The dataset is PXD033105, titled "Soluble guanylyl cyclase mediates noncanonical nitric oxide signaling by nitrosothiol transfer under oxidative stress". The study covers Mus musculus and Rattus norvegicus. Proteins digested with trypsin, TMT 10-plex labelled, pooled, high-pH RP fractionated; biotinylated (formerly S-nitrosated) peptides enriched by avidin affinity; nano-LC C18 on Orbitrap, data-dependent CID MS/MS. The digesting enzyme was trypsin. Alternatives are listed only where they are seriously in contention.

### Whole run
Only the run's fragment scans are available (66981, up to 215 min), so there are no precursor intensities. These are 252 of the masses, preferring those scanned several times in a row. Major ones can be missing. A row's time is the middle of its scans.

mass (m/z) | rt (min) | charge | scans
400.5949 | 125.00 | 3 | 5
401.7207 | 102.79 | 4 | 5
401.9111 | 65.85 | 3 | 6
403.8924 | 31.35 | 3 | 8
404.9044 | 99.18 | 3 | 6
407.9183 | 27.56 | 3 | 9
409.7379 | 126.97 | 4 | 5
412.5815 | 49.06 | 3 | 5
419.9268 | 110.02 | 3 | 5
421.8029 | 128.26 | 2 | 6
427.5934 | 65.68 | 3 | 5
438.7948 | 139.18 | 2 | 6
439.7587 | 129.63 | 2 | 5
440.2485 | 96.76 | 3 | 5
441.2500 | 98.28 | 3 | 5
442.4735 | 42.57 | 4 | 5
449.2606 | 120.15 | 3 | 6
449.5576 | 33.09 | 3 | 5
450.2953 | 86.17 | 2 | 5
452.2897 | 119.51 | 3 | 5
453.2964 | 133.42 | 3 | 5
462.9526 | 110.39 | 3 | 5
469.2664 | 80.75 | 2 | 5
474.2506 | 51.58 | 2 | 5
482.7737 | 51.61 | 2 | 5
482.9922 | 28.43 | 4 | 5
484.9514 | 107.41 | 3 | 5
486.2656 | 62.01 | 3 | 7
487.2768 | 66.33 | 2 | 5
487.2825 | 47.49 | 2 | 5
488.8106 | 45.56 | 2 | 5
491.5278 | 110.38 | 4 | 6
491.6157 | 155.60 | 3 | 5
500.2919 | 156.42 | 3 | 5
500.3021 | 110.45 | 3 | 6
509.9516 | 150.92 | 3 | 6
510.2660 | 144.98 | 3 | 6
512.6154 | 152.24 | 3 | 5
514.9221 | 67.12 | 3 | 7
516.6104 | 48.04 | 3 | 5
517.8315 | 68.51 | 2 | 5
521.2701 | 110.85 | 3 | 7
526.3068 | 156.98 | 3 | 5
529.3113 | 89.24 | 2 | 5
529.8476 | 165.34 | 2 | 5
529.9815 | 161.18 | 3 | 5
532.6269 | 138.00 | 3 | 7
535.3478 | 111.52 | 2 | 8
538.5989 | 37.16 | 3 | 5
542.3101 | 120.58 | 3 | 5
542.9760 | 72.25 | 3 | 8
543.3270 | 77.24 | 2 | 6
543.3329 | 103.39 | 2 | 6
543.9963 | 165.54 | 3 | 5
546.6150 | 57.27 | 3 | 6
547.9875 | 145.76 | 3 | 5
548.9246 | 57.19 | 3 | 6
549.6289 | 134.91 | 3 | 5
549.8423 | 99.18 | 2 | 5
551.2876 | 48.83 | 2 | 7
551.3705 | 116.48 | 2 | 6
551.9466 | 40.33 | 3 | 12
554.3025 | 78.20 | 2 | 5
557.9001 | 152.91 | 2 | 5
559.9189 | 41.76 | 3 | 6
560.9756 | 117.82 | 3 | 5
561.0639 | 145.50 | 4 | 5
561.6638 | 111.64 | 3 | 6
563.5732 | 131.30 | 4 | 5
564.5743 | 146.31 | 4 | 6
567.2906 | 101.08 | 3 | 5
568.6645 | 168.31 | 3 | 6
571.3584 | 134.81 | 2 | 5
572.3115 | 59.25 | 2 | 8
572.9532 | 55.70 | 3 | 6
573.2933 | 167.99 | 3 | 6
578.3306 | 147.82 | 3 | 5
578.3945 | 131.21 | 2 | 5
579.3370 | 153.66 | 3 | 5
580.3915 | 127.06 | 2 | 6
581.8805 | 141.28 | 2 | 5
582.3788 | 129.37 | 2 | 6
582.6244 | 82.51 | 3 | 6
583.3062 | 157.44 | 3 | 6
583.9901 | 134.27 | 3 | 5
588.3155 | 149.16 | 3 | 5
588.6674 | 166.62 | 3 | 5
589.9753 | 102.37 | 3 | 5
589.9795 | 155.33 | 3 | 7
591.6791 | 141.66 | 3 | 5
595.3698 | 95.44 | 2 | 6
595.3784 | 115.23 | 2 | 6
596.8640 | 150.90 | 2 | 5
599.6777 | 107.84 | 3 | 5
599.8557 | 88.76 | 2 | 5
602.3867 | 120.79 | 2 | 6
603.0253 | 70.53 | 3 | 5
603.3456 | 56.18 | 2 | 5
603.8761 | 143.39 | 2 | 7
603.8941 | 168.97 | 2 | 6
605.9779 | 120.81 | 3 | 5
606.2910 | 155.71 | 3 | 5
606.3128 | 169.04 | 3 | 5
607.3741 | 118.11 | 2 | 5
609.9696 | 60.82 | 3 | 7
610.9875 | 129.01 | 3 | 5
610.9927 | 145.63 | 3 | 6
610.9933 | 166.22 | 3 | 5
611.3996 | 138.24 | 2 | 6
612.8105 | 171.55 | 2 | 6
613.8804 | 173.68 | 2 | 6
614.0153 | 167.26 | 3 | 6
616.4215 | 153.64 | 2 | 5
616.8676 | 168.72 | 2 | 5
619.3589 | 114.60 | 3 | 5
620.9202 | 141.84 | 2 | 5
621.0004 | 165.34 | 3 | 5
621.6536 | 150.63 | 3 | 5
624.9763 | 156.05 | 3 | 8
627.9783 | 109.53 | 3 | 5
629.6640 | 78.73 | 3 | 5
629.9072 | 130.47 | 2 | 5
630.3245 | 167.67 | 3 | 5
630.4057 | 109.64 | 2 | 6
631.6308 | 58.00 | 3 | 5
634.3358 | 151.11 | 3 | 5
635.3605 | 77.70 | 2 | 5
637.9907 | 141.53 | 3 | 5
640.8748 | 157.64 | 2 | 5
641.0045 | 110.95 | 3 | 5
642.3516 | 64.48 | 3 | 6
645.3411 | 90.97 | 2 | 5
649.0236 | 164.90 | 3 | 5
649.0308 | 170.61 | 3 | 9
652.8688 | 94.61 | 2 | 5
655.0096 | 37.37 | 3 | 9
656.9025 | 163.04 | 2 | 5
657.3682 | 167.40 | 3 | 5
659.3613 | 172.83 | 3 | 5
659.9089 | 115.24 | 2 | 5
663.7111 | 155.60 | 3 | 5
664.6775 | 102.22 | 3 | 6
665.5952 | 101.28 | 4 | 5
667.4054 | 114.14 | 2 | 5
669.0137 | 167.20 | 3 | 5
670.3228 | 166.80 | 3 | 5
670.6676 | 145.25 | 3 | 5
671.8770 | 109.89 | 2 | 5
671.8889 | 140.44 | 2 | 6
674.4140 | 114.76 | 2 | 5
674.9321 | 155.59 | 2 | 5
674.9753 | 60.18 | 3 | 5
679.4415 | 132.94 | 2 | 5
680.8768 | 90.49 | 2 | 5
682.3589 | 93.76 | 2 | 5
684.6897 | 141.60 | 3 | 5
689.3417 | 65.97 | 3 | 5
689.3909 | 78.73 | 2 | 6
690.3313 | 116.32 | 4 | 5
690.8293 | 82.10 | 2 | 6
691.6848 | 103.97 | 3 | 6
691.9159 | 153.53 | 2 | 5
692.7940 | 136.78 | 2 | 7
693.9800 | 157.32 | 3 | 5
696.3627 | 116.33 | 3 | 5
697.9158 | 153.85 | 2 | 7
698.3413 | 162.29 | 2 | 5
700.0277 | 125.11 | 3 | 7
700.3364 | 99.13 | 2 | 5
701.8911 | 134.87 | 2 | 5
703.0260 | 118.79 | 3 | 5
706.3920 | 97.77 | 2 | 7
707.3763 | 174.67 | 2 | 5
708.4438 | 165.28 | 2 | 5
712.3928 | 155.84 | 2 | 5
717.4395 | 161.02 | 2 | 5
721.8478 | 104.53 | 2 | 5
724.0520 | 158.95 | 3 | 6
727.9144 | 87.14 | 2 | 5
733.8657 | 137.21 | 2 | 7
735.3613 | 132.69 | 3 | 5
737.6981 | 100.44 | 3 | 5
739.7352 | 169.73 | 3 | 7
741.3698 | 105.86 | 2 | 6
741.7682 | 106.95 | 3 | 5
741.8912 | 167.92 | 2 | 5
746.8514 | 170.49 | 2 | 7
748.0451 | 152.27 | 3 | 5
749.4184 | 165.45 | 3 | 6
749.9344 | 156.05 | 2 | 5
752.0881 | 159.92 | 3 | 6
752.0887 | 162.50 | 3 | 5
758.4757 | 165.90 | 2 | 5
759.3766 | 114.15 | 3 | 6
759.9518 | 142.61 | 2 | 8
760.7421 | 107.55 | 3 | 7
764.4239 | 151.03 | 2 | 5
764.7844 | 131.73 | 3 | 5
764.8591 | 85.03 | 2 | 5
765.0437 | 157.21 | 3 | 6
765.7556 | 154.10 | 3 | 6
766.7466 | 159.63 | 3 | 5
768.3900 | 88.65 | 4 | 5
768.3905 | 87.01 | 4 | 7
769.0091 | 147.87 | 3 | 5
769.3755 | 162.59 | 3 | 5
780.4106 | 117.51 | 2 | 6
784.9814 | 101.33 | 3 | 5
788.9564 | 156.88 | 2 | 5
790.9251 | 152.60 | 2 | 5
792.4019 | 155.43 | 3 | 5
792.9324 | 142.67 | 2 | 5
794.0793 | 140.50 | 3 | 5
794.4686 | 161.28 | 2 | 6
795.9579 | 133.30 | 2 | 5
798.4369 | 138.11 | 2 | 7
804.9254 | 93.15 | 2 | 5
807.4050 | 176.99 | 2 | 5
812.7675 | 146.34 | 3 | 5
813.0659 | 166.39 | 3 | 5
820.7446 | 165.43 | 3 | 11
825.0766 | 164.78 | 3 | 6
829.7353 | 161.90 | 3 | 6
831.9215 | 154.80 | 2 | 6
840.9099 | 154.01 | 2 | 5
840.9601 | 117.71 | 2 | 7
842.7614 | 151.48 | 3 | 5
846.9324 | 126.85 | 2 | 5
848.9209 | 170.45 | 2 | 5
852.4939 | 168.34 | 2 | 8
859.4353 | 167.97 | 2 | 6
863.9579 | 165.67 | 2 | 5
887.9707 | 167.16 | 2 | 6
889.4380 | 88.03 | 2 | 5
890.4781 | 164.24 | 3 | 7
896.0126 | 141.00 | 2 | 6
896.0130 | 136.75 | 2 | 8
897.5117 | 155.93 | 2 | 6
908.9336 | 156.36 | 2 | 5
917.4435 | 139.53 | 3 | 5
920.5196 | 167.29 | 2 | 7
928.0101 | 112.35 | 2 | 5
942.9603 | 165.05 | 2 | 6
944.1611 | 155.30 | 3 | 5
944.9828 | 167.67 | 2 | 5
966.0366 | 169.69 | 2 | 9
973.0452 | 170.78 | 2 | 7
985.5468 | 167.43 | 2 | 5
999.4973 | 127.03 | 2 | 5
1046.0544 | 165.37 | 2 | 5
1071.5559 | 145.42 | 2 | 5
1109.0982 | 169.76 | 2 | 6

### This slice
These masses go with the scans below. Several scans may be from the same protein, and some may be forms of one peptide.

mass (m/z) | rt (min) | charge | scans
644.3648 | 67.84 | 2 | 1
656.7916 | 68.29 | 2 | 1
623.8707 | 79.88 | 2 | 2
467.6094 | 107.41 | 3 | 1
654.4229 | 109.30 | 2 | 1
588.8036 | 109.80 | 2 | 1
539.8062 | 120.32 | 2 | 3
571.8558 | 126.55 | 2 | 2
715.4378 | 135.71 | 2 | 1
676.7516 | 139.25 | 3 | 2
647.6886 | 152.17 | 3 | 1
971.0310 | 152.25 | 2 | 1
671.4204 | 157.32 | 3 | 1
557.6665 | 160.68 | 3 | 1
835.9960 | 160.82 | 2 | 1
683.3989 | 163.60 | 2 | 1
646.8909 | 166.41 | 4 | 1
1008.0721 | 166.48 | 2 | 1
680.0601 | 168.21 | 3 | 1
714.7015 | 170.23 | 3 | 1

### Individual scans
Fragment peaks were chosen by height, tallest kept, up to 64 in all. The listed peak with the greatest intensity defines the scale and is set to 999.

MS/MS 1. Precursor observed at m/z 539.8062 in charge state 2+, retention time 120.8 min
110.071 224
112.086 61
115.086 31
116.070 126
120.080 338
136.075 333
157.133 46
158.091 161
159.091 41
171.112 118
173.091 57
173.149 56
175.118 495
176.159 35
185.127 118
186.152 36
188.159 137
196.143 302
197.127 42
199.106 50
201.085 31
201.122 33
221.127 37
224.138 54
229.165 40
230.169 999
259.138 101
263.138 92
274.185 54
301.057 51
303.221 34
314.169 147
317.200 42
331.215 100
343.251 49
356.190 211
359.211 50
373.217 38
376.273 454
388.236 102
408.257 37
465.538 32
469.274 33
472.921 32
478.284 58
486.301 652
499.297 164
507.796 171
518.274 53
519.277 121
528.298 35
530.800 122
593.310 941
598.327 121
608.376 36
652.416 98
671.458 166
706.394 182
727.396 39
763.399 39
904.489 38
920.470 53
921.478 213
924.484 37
Peaks accounted for: {"y(1)": 175.118, "y(3)": 373.217, "y(4)": 486.301, "b(1)": 331.215, "b(2)": 478.284, "b(3)": 593.310, "b(4)": 706.394, "b(6)": 904.489, "y(1)-NH3": 158.091, "y(2)-NH3": 259.138, "y(3)-NH3": 356.190, "y(4)-NH3": 469.274, "a(1)": 303.221, "parent-H2O++": 530.800, "imm(R-NH3)": 112.086, "imm(F)": 120.080, "whole tag": 230.169}
Putative IDs:
* [TMT6plex]-TFDLPTR 0.98
Protein: Intercellular adhesion molecule 1 (Icam1, Q00238, Rattus norvegicus)

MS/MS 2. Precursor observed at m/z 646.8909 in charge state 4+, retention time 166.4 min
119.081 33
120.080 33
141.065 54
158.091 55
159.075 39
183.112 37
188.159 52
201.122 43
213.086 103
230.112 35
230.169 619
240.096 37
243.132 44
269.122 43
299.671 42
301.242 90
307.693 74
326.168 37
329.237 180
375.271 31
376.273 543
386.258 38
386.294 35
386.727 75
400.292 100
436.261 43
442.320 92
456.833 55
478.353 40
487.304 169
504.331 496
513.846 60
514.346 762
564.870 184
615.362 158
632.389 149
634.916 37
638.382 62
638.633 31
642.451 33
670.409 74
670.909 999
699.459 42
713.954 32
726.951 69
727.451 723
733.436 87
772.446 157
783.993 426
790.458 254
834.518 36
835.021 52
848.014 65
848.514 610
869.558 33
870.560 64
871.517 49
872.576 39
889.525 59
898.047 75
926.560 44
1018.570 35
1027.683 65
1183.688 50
Peaks accounted for: {"y(1)": 376.273, "y(2)": 504.331, "y(3)": 632.389, "y(4)": 733.436, "y(5)": 790.458, "y(6)": 889.525, "y(7)": 1018.570, "b(1)": 329.237, "b(2)": 442.320, "b(3)++": 400.292, "b(4)++": 456.833, "b(5)": 1027.683, "b(5)++": 514.346, "b(6)++": 564.870, "b(8)++": 670.909, "b(9)++": 727.451, "b(10)++": 783.993, "b(11)++": 848.514, "b(12)++": 898.047, "b(13)++": 926.560, "y(2)-NH3": 487.304, "y(3)-NH3": 615.362, "y(5)-H2O": 772.446, "y(5)-H2O++": 386.727, "y(6)-H2O": 871.517, "y(6)-H2O++": 436.261, "a(1)": 301.242, "internal-GT-H2O": 141.065, "internal-GT": 159.075, "internal-PD": 213.086, "internal-TQ": 230.112, "internal-LE": 243.132, "internal-PDL": 326.168, "internal-LK[TMT6plex]LD": 699.459, "whole tag": 230.169}
Putative IDs:
* [TMT6plex]-VLK[TMT6plex]LDTPDLLEVGTQQK[TMT6plex] 0.99
Protein: Intercellular adhesion molecule 1 (Icam1, Q00238, Rattus norvegicus)

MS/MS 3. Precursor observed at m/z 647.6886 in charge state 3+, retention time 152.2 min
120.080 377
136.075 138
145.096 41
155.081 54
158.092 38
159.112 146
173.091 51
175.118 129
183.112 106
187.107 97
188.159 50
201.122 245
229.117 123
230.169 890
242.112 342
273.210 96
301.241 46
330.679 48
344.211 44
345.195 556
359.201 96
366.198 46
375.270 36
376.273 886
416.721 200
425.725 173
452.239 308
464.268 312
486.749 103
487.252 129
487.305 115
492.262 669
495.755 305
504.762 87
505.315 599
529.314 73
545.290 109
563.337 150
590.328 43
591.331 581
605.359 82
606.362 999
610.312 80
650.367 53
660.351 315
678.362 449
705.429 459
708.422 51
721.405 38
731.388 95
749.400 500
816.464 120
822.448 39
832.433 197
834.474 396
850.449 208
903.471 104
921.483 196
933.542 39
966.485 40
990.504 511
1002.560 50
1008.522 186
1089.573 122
Peaks accounted for: {"y(1)": 376.273, "y(2)": 505.315, "y(3)": 606.362, "y(4)": 705.429, "y(5)": 834.474, "y(6)": 933.542, "b(1)": 345.195, "b(2)": 492.262, "b(3)": 591.331, "b(4)": 678.362, "b(5)": 749.400, "b(6)": 850.449, "b(7)": 921.483, "b(8)": 1008.522, "y(2)-H2O": 487.305, "y(4)-H2O++": 344.211, "y(5)-H2O": 816.464, "y(7)-H2O": 1002.560, "b(4)-H2O": 660.351, "b(5)-H2O": 731.388, "b(6)-H2O": 832.433, "b(7)-H2O": 903.471, "b(8)-H2O": 990.504, "b(9)-H2O": 1089.573, "a(2)": 464.268, "a(3)": 563.337, "a(4)": 650.367, "a(5)": 721.405, "a(6)": 822.448, "internal-AT-CO": 145.096, "internal-AT-H2O": 155.081, "internal-VS-CO": 159.112, "internal-AT": 173.091, "internal-VT-H2O": 183.112, "internal-VS": 187.107, "internal-VT": 201.122, "internal-VE": 229.117, "imm(F)": 120.080, "whole tag": 230.169}
Putative IDs:
* [TMT6plex]-DFVSATASVEVTEK[TMT6plex] 0.99
Protein: Intercellular adhesion molecule 1 (Icam1, Q00238, Rattus norvegicus)

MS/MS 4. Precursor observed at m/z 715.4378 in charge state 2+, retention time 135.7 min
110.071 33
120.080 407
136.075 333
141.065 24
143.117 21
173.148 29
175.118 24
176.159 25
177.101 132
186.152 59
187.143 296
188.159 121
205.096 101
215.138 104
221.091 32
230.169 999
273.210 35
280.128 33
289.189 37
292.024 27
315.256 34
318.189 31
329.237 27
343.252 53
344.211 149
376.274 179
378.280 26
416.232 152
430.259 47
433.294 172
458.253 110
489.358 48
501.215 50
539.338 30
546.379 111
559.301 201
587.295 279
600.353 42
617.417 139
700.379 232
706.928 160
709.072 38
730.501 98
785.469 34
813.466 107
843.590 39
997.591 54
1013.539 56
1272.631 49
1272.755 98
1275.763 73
Peaks accounted for: {"y(1)": 376.274, "y(2)": 433.294, "y(3)": 546.379, "y(4)": 617.417, "y(5)": 730.501, "y(6)": 843.590, "b(1)": 344.211, "b(2)": 458.253, "b(3)": 587.295, "b(4)": 700.379, "b(5)": 813.466, "b(7)": 997.591, "a(2)": 430.259, "a(3)": 559.301, "a(5)": 785.469, "parent-NH3++": 706.928, "whole tag": 230.169}
Putative IDs:
* [TMT6plex]-NNELIAIGK[TMT6plex] 0.99
Protein: CCN family member 1 (Ccn1, Q9ES72, Rattus norvegicus)

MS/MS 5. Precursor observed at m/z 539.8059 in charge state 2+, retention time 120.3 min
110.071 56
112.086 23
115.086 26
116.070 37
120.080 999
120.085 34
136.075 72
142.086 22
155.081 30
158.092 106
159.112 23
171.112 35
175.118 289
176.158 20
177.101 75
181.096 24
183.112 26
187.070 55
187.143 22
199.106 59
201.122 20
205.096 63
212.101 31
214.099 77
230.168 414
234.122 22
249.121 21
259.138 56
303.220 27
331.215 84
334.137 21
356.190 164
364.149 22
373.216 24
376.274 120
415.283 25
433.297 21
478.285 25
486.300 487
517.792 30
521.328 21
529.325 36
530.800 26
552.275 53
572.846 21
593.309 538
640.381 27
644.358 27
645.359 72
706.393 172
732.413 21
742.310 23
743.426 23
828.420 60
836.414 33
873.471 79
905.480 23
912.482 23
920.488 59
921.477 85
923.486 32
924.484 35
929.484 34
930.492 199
The same precursor as scan 1. Recurring here: scan 1's b(1), b(2), b(3), b(4), y(1), y(3) and y(4).
Peaks accounted for: {"y(1)": 175.118, "y(3)": 373.216, "y(4)": 486.300, "b(1)": 331.215, "b(2)": 478.285, "b(3)": 593.309, "b(4)": 706.393, "y(1)-NH3": 158.092, "y(2)-NH3": 259.138, "y(3)-NH3": 356.190, "a(1)": 303.220, "parent-H2O++": 530.800, "internal-PT-CO": 171.112, "internal-PT-H2O": 181.096, "internal-PT": 199.106, "imm(R-NH3)": 112.086, "imm(F)": 120.080, "whole tag": 230.168}
Putative IDs:
* [TMT6plex]-TFDLPTR 0.99
Protein: Intercellular adhesion molecule 1 (Icam1, Q00238, Rattus norvegicus)

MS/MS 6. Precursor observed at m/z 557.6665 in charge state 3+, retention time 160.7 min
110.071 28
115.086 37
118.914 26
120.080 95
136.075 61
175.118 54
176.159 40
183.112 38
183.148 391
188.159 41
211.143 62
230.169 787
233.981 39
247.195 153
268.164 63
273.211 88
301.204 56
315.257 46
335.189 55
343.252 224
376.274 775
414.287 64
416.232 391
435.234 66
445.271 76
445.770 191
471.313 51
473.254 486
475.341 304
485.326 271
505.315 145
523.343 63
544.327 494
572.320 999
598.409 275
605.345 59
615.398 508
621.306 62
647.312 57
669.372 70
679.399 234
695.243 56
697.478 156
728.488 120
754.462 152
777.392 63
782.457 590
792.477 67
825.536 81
Peaks accounted for: {"y(1)": 376.274, "y(2)": 475.341, "y(4)": 679.399, "y(5)": 792.477, "y(6)++": 445.271, "b(1)": 301.204, "b(2)": 416.232, "b(3)": 473.254, "b(4)": 572.320, "b(5)": 669.372, "b(6)": 782.457, "y(3)-NH3": 605.345, "y(4)-CH4SO": 615.398, "y(6)-CH4SO": 825.536, "a(1)": 273.211, "a(4)": 544.327, "a(6)": 754.462, "internal-PL-CO": 183.148, "internal-PL": 211.143, "internal-PIG": 268.164, "whole tag": 230.169}
Putative IDs:
* [TMT6plex]-ADGVPLPIGM[Oxidation]VK[TMT6plex] 0.99
Protein: Intercellular adhesion molecule 1 (Icam1, Q00238, Rattus norvegicus)

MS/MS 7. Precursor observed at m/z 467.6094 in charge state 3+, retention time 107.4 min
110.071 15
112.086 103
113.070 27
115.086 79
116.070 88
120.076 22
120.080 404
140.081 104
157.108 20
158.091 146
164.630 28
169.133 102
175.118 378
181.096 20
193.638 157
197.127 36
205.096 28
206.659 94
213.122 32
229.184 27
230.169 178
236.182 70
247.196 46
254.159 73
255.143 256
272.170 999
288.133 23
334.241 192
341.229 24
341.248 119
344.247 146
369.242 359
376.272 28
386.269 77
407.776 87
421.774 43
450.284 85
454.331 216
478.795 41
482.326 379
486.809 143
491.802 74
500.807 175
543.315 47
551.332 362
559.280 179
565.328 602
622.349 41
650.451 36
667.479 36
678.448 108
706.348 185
Peaks accounted for: {"y(1)": 175.118, "y(2)": 272.170, "y(5)": 559.280, "y(6)": 706.348, "b(1)": 386.269, "b(1)++": 193.638, "b(5)++": 421.774, "b(6)++": 450.284, "b(7)++": 500.807, "b(8)++": 565.328, "y(1)-H2O": 157.108, "y(1)-NH3": 158.091, "y(2)-H2O": 254.159, "y(2)-NH3": 255.143, "b(2)-NH3": 482.326, "b(4)-NH3": 678.448, "b(7)-H2O++": 491.802, "internal-PV-CO": 169.133, "internal-PV": 197.127, "internal-FG": 205.096, "imm(R-NH3)": 112.086, "imm(F)": 120.080, "whole tag": 230.169}
Putative IDs:
* [TMT6plex]-RLPVFGTEPR 0.99
Protein: CCN family member 1 (Ccn1, Q9ES72, Rattus norvegicus)

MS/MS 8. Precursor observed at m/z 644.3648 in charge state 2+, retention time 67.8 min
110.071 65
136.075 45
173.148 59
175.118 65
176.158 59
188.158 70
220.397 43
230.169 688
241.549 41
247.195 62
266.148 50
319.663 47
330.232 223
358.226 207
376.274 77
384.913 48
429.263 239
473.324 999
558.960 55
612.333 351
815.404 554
Peaks accounted for: {"y(1)": 376.274, "y(2)": 473.324, "b(1)": 358.226, "b(2)": 429.263, "b(6)": 815.404, "a(1)": 330.232, "whole tag": 230.169}
Putative IDs:
* [TMT6plex]-QAVDGDPK[TMT6plex] 0.70
* none of these 0.30
Protein: Intercellular adhesion molecule 1 (Icam1, Q00238, Rattus norvegicus), if the peptide is right

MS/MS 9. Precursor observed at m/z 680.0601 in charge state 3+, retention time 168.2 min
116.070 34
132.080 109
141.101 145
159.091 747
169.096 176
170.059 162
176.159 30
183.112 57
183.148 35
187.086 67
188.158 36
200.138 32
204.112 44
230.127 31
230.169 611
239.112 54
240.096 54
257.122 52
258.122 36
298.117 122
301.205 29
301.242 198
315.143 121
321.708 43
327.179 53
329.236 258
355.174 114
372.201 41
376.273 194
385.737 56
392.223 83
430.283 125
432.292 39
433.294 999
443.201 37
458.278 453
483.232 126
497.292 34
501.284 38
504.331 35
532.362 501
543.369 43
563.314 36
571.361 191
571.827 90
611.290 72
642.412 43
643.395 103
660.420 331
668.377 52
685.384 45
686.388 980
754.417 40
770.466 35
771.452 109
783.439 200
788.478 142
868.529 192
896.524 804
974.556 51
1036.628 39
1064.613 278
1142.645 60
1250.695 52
Peaks accounted for: {"y(1)": 376.273, "y(2)": 433.294, "y(3)": 532.362, "y(4)": 660.420, "y(5)": 788.478, "y(6)": 974.556, "y(8)": 1142.645, "y(8)++": 571.827, "b(1)": 329.236, "b(2)": 458.278, "b(3)": 571.361, "b(4)": 686.388, "b(5)": 783.439, "b(6)": 896.524, "b(8)": 1064.613, "b(9)": 1250.695, "y(4)-H2O": 642.412, "y(4)-NH3": 643.395, "y(5)-NH3": 771.452, "y(8)-NH3++": 563.314, "b(4)-H2O": 668.377, "a(1)": 301.242, "a(2)": 430.283, "a(3)": 543.369, "a(6)": 868.529, "internal-PA-CO": 141.101, "internal-PA": 169.096, "internal-AW-CO": 230.127, "internal-QQ": 257.122, "internal-AW": 258.122, "internal-WQ": 315.143, "internal-PAW": 355.174, "internal-WQQ": 443.201, "internal-PAWQ": 483.232, "internal-PAWQQ": 611.290, "imm(W)": 159.091, "whole tag": 230.169}
Putative IDs:
* [TMT6plex]-VELDPLPAWQQVGK[TMT6plex] 0.99
Protein: Intercellular adhesion molecule 1 (Icam1, Q00238, Rattus norvegicus)

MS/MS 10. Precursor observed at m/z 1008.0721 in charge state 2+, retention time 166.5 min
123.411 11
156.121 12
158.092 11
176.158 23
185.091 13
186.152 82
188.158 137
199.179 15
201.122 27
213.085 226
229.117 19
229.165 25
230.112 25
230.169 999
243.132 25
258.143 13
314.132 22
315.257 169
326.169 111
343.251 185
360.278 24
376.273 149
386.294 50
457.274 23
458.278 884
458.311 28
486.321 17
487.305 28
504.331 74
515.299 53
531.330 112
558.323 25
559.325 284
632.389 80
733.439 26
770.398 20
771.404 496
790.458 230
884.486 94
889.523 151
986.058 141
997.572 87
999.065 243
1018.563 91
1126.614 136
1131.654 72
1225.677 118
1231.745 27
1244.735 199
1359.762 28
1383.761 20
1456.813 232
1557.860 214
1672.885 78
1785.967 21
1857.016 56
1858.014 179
Compared with scan 2, this peptide measures about 569.40 Da lighter. Shared peaks include that scan's y(1), y(2), y(3), y(4), y(5), y(6) and y(7). Moved by the same mass: scan 2's b(5) to 458.278 (b(2) here).
Peaks accounted for: {"y(1)": 376.273, "y(2)": 504.331, "y(3)": 632.389, "y(4)": 733.439, "y(5)": 790.458, "y(6)": 889.523, "y(7)": 1018.563, "y(8)": 1131.654, "y(9)": 1244.735, "y(10)": 1359.762, "y(11)": 1456.813, "y(12)": 1557.860, "y(13)": 1672.885, "b(1)": 343.251, "b(2)": 458.278, "b(3)": 559.325, "b(5)": 771.404, "b(6)": 884.486, "b(7)": 997.572, "b(8)": 1126.614, "b(9)": 1225.677, "b(11)": 1383.761, "y(2)-H2O": 486.321, "y(2)-NH3": 487.305, "a(1)": 315.257, "a(3)": 531.330, "parent-H2O++": 999.065, "internal-PD-CO": 185.091, "internal-DL-CO": 201.122, "internal-PD": 213.085, "internal-DL": 229.117, "internal-TQ": 230.112, "internal-LE": 243.132, "internal-VGT": 258.143, "internal-DTP": 314.132, "internal-PDL": 326.169, "whole tag": 230.169}
Putative IDs:
* [TMT6plex]-LDTPDLLEVGTQQK[TMT6plex] 0.99
Protein: Intercellular adhesion molecule 1 (Icam1, Q00238, Rattus norvegicus)

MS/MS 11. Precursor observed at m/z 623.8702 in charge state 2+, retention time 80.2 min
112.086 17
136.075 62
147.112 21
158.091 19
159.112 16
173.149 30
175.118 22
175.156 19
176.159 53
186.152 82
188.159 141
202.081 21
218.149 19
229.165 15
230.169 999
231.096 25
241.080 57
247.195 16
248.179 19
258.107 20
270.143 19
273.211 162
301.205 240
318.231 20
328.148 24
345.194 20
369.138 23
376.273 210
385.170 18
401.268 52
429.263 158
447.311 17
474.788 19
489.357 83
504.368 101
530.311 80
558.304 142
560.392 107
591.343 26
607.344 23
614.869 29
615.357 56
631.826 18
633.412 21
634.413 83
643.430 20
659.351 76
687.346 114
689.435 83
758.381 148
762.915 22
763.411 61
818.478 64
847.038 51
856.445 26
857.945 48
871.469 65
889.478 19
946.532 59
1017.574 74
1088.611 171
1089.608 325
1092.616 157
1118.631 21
Peaks accounted for: {"y(1)": 376.273, "y(2)": 489.357, "y(3)": 560.392, "y(4)": 689.435, "y(5)": 818.478, "y(6)": 946.532, "b(1)": 301.205, "b(2)": 429.263, "b(3)": 558.304, "b(4)": 687.346, "b(5)": 758.381, "b(6)": 871.469, "a(1)": 273.211, "a(2)": 401.268, "a(3)": 530.311, "a(4)": 659.351, "parent-H2O++": 614.869, "parent-NH3++": 615.357, "whole tag": 230.169}
Putative IDs:
* [TMT6plex]-AQEEALK[TMT6plex] 0.85
* [TMT6plex]-AQEEAIK[TMT6plex] 0.15
Protein: Intercellular adhesion molecule 1 (Icam1, Q00238, Rattus norvegicus) (or a close relative)

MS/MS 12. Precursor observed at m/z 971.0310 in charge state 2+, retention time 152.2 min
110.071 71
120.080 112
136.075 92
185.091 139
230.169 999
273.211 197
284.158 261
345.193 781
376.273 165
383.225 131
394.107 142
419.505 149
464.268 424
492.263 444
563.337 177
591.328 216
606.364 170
The same neutral mass as scan 3, in a different charge state and at about the same time. Shared peaks include that scan's b(1), b(2), b(3), y(1) and y(3).
Peaks accounted for: {"y(1)": 376.273, "y(3)": 606.364, "b(1)": 345.193, "b(2)": 492.263, "b(3)": 591.328, "a(2)": 464.268, "a(3)": 563.337, "imm(F)": 120.080, "whole tag": 230.169}
Putative IDs:
* [TMT6plex]-DFVSATASVEVTEK[TMT6plex] 0.90
Protein: Intercellular adhesion molecule 1 (Icam1, Q00238, Rattus norvegicus)

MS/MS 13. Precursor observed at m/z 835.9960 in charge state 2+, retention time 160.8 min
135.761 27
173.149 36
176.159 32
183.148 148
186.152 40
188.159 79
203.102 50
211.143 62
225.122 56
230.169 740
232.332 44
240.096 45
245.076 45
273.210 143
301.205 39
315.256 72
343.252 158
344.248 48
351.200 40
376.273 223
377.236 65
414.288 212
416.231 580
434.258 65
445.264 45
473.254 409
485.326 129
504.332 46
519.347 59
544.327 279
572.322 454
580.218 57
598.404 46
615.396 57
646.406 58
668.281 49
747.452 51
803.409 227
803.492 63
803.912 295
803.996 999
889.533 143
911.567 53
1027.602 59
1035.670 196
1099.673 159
Same neutral mass as scan 6, in a different charge state and at about the same time. Shared peaks include that scan's b(1), b(2), b(3), b(4) and y(1).
Peaks accounted for: {"y(1)": 376.273, "y(6)": 889.533, "y(8)": 1099.673, "b(1)": 301.205, "b(2)": 416.231, "b(3)": 473.254, "b(4)": 572.322, "y(4)-CH4SO": 615.396, "y(8)-CH4SO": 1035.670, "a(1)": 273.210, "a(4)": 544.327, "parent-CH4SO++": 803.996, "whole tag": 230.169}
Putative IDs:
* [TMT6plex]-ADGVPLPIGM[Oxidation]VK[TMT6plex] 0.99
Protein: Intercellular adhesion molecule 1 (Icam1, Q00238, Rattus norvegicus)

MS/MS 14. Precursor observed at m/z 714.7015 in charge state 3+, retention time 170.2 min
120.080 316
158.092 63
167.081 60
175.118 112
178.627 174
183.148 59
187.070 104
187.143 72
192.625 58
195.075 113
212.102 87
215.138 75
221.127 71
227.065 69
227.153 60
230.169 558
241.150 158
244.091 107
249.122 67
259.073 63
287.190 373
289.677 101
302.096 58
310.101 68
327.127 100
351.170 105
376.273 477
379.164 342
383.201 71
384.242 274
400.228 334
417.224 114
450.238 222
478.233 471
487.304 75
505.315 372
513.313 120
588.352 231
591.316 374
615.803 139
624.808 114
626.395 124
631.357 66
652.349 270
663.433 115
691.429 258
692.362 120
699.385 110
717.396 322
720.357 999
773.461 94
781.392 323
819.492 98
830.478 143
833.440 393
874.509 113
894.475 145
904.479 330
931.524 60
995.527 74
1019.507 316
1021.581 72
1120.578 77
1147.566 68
Peaks accounted for: {"y(1)": 376.273, "y(2)": 505.315, "y(3)": 652.349, "y(4)": 781.392, "y(5)": 894.475, "y(6)": 995.527, "b(1)": 379.164, "b(2)": 478.233, "b(3)": 591.316, "b(4)": 720.357, "b(5)": 833.440, "b(6)": 904.479, "b(7)": 1019.507, "b(8)": 1147.566, "y(2)-H2O": 487.304, "y(3)-CH4SO": 588.352, "y(4)-CH4SO": 717.396, "y(5)-CH4SO": 830.478, "y(6)-CH4SO": 931.524, "a(1)": 351.170, "a(2)": 450.238, "a(4)": 692.362, "internal-AD": 187.070, "internal-TL-CO": 187.143, "internal-TL": 215.138, "internal-DQ": 244.091, "whole tag": 230.169}
Putative IDs:
* [TMT6plex]-C[Methylthio]VLELADQTLEM[Oxidation]EK[TMT6plex] 0.99
Protein: Intercellular adhesion molecule 1 (Icam1, Q00238, Rattus norvegicus)

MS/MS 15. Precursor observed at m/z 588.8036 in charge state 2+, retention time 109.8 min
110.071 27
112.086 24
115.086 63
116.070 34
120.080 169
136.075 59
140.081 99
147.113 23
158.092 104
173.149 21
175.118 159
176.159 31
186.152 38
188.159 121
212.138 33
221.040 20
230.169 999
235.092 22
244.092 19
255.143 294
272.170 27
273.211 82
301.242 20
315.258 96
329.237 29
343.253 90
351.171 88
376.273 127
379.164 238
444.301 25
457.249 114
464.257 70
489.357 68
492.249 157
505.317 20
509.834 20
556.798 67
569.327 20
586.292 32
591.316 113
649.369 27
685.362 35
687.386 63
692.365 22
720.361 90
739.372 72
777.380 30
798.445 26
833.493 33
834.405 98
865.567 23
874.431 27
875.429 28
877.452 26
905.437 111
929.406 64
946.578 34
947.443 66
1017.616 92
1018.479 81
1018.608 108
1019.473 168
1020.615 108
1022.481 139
Peaks accounted for: {"y(1)": 175.118, "y(2)": 272.170, "y(5)": 457.249, "y(6)": 586.292, "y(7)": 685.362, "y(8)": 798.445, "b(1)": 379.164, "b(2)": 492.249, "b(3)": 591.316, "b(4)": 720.361, "b(5)": 777.380, "b(6)": 834.405, "b(7)": 905.437, "y(1)-NH3": 158.092, "y(2)-NH3": 255.143, "a(1)": 351.171, "a(2)": 464.257, "a(4)": 692.365, "internal-EGG": 244.092, "imm(R-NH3)": 112.086, "whole tag": 230.169}
Putative IDs:
* [TMT6plex]-C[Methylthio]LVEGGAPR 0.99
Protein: Intercellular adhesion molecule 1 (Icam1, Q00238, Rattus norvegicus)

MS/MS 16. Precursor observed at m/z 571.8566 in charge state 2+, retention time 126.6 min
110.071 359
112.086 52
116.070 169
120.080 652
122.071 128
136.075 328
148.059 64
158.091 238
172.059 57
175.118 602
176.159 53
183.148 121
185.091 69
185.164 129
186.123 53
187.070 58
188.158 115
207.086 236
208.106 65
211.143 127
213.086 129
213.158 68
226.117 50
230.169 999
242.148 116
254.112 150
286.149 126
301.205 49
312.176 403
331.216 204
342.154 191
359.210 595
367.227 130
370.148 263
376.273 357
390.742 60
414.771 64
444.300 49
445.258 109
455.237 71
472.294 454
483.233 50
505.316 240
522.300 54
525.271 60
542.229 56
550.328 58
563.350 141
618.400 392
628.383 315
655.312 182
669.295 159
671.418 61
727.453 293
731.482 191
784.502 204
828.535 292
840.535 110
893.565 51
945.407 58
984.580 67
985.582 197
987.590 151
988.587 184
Peaks accounted for: {"y(1)": 175.118, "y(6)": 671.418, "y(7)": 784.502, "b(1)": 359.210, "b(2)": 472.294, "b(4)": 628.383, "b(5)": 727.453, "b(6)": 840.535, "y(1)-NH3": 158.091, "y(2)-NH3": 286.149, "a(1)": 331.216, "a(2)": 444.300, "imm(R-NH3)": 112.086, "whole tag": 230.169}
Putative IDs:
* [TMT6plex]-ELVGVLQR 0.99
Protein: Phospholysine phosphohistidine inorganic pyrophosphate phosphatase (Lhpp, Q5I0D5, Rattus norvegicus)

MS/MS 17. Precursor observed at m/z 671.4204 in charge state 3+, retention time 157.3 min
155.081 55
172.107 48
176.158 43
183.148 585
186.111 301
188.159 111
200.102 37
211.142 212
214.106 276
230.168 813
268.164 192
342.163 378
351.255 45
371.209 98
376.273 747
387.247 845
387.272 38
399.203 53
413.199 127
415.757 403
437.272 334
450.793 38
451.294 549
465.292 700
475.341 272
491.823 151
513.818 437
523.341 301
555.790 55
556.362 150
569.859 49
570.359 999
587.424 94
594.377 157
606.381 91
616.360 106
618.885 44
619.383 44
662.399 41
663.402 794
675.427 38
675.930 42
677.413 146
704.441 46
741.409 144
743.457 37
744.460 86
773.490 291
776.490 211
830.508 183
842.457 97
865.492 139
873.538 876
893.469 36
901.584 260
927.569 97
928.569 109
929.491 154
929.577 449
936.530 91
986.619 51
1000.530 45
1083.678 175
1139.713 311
Peaks accounted for: {"y(1)": 376.273, "y(2)": 475.341, "y(3)": 606.381, "y(4)": 663.402, "y(5)": 776.490, "y(6)": 873.538, "y(6)++": 437.272, "y(7)": 986.619, "y(8)": 1083.678, "b(1)": 587.424, "b(3)": 773.490, "b(3)++": 387.247, "b(4)": 830.508, "b(4)++": 415.757, "b(5)": 929.577, "b(5)++": 465.292, "b(6)++": 513.818, "b(7)": 1139.713, "b(7)++": 570.359, "b(8)++": 618.885, "b(9)++": 675.427, "a(5)": 901.584, "internal-PL-CO": 183.148, "internal-PL": 211.142, "internal-PIG": 268.164, "internal-PIGM": 399.203, "whole tag": 230.168, "b(8)++ M+1": 619.383, "b(9)++ M+1": 675.930}
Putative IDs:
* [TMT6plex]-K[TMT6plex]ADGVPLPIGMVK[TMT6plex] 0.99
Protein: Intercellular adhesion molecule 1 (Icam1, Q00238, Rattus norvegicus)

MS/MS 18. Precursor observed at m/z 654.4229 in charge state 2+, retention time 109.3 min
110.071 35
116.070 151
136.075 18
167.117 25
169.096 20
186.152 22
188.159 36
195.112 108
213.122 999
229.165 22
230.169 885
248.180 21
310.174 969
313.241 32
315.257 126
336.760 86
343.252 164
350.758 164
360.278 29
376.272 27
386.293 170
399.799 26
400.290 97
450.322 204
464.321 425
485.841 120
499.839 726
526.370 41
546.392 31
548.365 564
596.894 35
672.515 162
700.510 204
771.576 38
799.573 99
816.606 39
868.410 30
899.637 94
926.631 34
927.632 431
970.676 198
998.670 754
Peaks accounted for: {"y(1)": 116.070, "y(2)": 213.122, "y(3)": 310.174, "b(1)": 343.252, "b(2)": 700.510, "b(3)": 799.573, "b(4)": 927.632, "b(4)++": 464.321, "b(5)": 998.670, "b(5)++": 499.839, "b(6)++": 548.365, "b(7)++": 596.894, "y(2)-H2O": 195.112, "a(1)": 315.257, "a(2)": 672.515, "a(3)": 771.576, "a(4)": 899.637, "a(5)": 970.676, "internal-AP": 169.096, "whole tag": 230.169}
Putative IDs:
* [TMT6plex]-LK[TMT6plex]VQAPPP 0.99
Protein: Intercellular adhesion molecule 1 (Icam1, Q00238, Rattus norvegicus)

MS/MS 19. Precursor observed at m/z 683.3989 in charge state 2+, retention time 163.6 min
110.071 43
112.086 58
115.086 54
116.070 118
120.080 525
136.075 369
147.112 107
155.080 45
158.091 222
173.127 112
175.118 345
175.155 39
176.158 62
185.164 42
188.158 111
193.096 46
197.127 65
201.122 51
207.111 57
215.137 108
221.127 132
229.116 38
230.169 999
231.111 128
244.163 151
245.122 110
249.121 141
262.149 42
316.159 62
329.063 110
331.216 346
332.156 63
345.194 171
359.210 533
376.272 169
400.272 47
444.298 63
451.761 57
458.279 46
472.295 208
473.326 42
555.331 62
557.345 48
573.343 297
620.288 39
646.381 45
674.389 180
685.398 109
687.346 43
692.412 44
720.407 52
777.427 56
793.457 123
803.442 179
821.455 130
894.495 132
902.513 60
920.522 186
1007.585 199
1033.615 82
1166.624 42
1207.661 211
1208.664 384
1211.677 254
Peaks accounted for: {"y(1)": 175.118, "y(2)": 262.149, "y(6)": 646.381, "y(7)": 793.457, "y(8)": 894.495, "y(9)": 1007.585, "b(1)": 359.210, "b(2)": 472.295, "b(3)": 573.343, "b(4)": 720.407, "b(5)": 821.455, "b(6)": 920.522, "b(7)": 1033.615, "y(1)-NH3": 158.091, "y(2)-NH3": 245.122, "y(3)-NH3": 316.159, "b(3)-H2O": 555.331, "b(5)-H2O": 803.442, "b(6)-H2O": 902.513, "a(1)": 331.216, "a(2)": 444.298, "a(4)": 692.412, "parent-H2O++": 674.389, "internal-TV-CO": 173.127, "internal-IT-H2O": 197.127, "internal-TV": 201.122, "internal-IT": 215.137, "internal-TF-CO": 221.127, "internal-TF-H2O": 231.111, "internal-TF": 249.121, "imm(R-NH3)": 112.086, "imm(F)": 120.080, "whole tag": 230.169}
Putative IDs:
* [TMT6plex]-EITFTVLASR 0.99
Protein: Intercellular adhesion molecule 1 (Icam1, Q00238, Rattus norvegicus)

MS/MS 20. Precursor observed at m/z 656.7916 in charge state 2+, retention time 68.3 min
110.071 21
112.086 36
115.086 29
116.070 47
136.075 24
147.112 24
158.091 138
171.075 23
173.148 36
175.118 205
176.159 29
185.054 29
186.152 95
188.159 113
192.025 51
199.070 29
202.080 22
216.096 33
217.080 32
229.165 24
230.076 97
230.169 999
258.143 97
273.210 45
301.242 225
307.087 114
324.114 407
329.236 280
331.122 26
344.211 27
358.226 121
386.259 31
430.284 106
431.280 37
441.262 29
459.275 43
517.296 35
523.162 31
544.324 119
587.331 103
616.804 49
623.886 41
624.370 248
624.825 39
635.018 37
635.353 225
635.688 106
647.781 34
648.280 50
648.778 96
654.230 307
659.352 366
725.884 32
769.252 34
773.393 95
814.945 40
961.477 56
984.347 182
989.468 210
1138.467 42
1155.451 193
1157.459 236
Peaks accounted for: {"y(1)": 175.118, "y(2)": 324.114, "y(5)": 654.230, "y(6)": 769.252, "y(8)": 984.347, "b(1)": 329.236, "b(2)": 430.284, "b(3)": 544.324, "b(4)": 659.352, "b(5)": 773.393, "b(7)": 989.468, "b(8)": 1138.467, "y(1)-NH3": 158.091, "y(2)-NH3": 307.087, "y(4)-NH3": 523.162, "a(1)": 301.242, "a(7)": 961.477, "parent-H2O++": 647.781, "parent-NH3++": 648.280, "internal-SE-H2O": 199.070, "internal-NS": 202.080, "internal-TN": 216.096, "internal-SE": 217.080, "internal-ND": 230.076, "internal-TND": 331.122, "imm(R-NH3)": 112.086, "whole tag": 230.169}
Putative IDs:
* [TMT6plex]-VTNDNSEC[Methylthio]R 0.99
Protein: CCN family member 1 (Ccn1, Q9ES72, Rattus norvegicus)

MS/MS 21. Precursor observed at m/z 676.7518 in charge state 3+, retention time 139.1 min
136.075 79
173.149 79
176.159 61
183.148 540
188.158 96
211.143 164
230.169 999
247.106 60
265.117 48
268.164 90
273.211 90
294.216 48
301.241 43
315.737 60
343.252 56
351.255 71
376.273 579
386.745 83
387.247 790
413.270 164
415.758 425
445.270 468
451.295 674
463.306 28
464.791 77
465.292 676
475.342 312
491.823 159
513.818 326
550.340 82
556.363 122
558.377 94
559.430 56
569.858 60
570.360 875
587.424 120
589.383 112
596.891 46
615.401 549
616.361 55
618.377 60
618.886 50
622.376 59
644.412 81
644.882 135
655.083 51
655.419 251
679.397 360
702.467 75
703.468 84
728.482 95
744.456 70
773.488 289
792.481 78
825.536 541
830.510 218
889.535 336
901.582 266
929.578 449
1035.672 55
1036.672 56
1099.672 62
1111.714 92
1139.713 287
Relative to scan 17, this peptide measures about 15.99 Da heavier. Shared peaks include scan 17's b(5), b(5)++, b(6)++, b(7), b(7)++, b(8)++, y(1) and y(2). Shifted by that mass, divided by the ion's charge: scan 17's y(3) to 622.376, y(4) to 679.397, y(5) to 792.481, y(6) to 889.535, y(6)++ to 445.270.
Peaks accounted for: {"y(1)": 376.273, "y(2)": 475.342, "y(3)": 622.376, "y(4)": 679.397, "y(5)": 792.481, "y(6)": 889.535, "y(6)++": 445.270, "y(8)": 1099.672, "y(8)++": 550.340, "b(1)": 587.424, "b(1)++": 294.216, "b(3)": 773.488, "b(3)++": 387.247, "b(4)": 830.510, "b(4)++": 415.758, "b(5)": 929.578, "b(5)++": 465.292, "b(6)++": 513.818, "b(7)": 1139.713, "b(7)++": 570.360, "b(8)++": 618.886, "y(3)-CH4SO": 558.377, "y(4)-CH4SO": 615.401, "y(5)-CH4SO": 728.482, "y(6)-CH4SO": 825.536, "y(6)-CH4SO++": 413.270, "y(8)-CH4SO": 1035.672, "a(1)": 559.430, "a(5)": 901.582, "a(7)": 1111.714, "parent-CH4SO+++": 655.419, "internal-PL-CO": 183.148, "internal-PL": 211.143, "internal-PIG": 268.164, "whole tag": 230.169, "y(8)-CH4SO M+1": 1036.672}
Putative IDs:
* [TMT6plex]-K[TMT6plex]ADGVPLPIGM[Oxidation]VK[TMT6plex] 0.99
Protein: Intercellular adhesion molecule 1 (Icam1, Q00238, Rattus norvegicus)

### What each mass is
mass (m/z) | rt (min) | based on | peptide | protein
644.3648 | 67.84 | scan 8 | [TMT6plex]-QAVDGDPK[TMT6plex] (uncertain) | Icam1, if the peptide is right
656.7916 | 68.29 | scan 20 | [TMT6plex]-VTNDNSEC[Methylthio]R | Ccn1
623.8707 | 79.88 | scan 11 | [TMT6plex]-AQEEALK[TMT6plex] | Icam1 (or a close relative)
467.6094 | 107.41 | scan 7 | [TMT6plex]-RLPVFGTEPR | Ccn1
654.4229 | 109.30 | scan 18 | [TMT6plex]-LK[TMT6plex]VQAPPP | Icam1
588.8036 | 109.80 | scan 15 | [TMT6plex]-C[Methylthio]LVEGGAPR | Icam1
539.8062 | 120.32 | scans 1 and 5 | [TMT6plex]-TFDLPTR | Icam1
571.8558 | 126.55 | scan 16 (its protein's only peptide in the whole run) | [TMT6plex]-ELVGVLQR | Lhpp (rests on one peptide)
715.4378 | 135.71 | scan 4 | [TMT6plex]-NNELIAIGK[TMT6plex] | Ccn1
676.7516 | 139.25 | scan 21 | [TMT6plex]-K[TMT6plex]ADGVPLPIGM[Oxidation]VK[TMT6plex] | Icam1
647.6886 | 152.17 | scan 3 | [TMT6plex]-DFVSATASVEVTEK[TMT6plex] | Icam1
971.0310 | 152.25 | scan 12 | [TMT6plex]-DFVSATASVEVTEK[TMT6plex] | Icam1
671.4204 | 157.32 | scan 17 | [TMT6plex]-K[TMT6plex]ADGVPLPIGMVK[TMT6plex] | Icam1
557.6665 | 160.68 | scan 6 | [TMT6plex]-ADGVPLPIGM[Oxidation]VK[TMT6plex] | Icam1
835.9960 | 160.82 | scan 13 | [TMT6plex]-ADGVPLPIGM[Oxidation]VK[TMT6plex] | Icam1
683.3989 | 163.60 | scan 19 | [TMT6plex]-EITFTVLASR | Icam1
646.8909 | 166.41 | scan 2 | [TMT6plex]-VLK[TMT6plex]LDTPDLLEVGTQQK[TMT6plex] | Icam1
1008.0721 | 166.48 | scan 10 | [TMT6plex]-LDTPDLLEVGTQQK[TMT6plex] | Icam1
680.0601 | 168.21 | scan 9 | [TMT6plex]-VELDPLPAWQQVGK[TMT6plex] | Icam1
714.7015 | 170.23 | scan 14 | [TMT6plex]-C[Methylthio]VLELADQTLEM[Oxidation]EK[TMT6plex] | Icam1

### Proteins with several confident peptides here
- Scans 1, 2, 3, 5, 6, 9, 10, 11, 12, 13, 14, 15, 17, 18, 19 and 21: 12 peptides of Intercellular adhesion molecule 1 (Icam1, Q00238, Rattus norvegicus). These scans cover residues 116-129, 135-143, 168-177, 211-234, 268-281, 290-303, 445-457 and 531-545 of its 545 residues. 1 of the peptides could also come from a close relative. Scan 8 may belong here too.
- Scans 4, 7 and 20: 3 peptides of CCN family member 1 (Ccn1, Q9ES72, Rattus norvegicus). These scans cover residues 191-199, 205-214 and 249-257 of its 379 residues.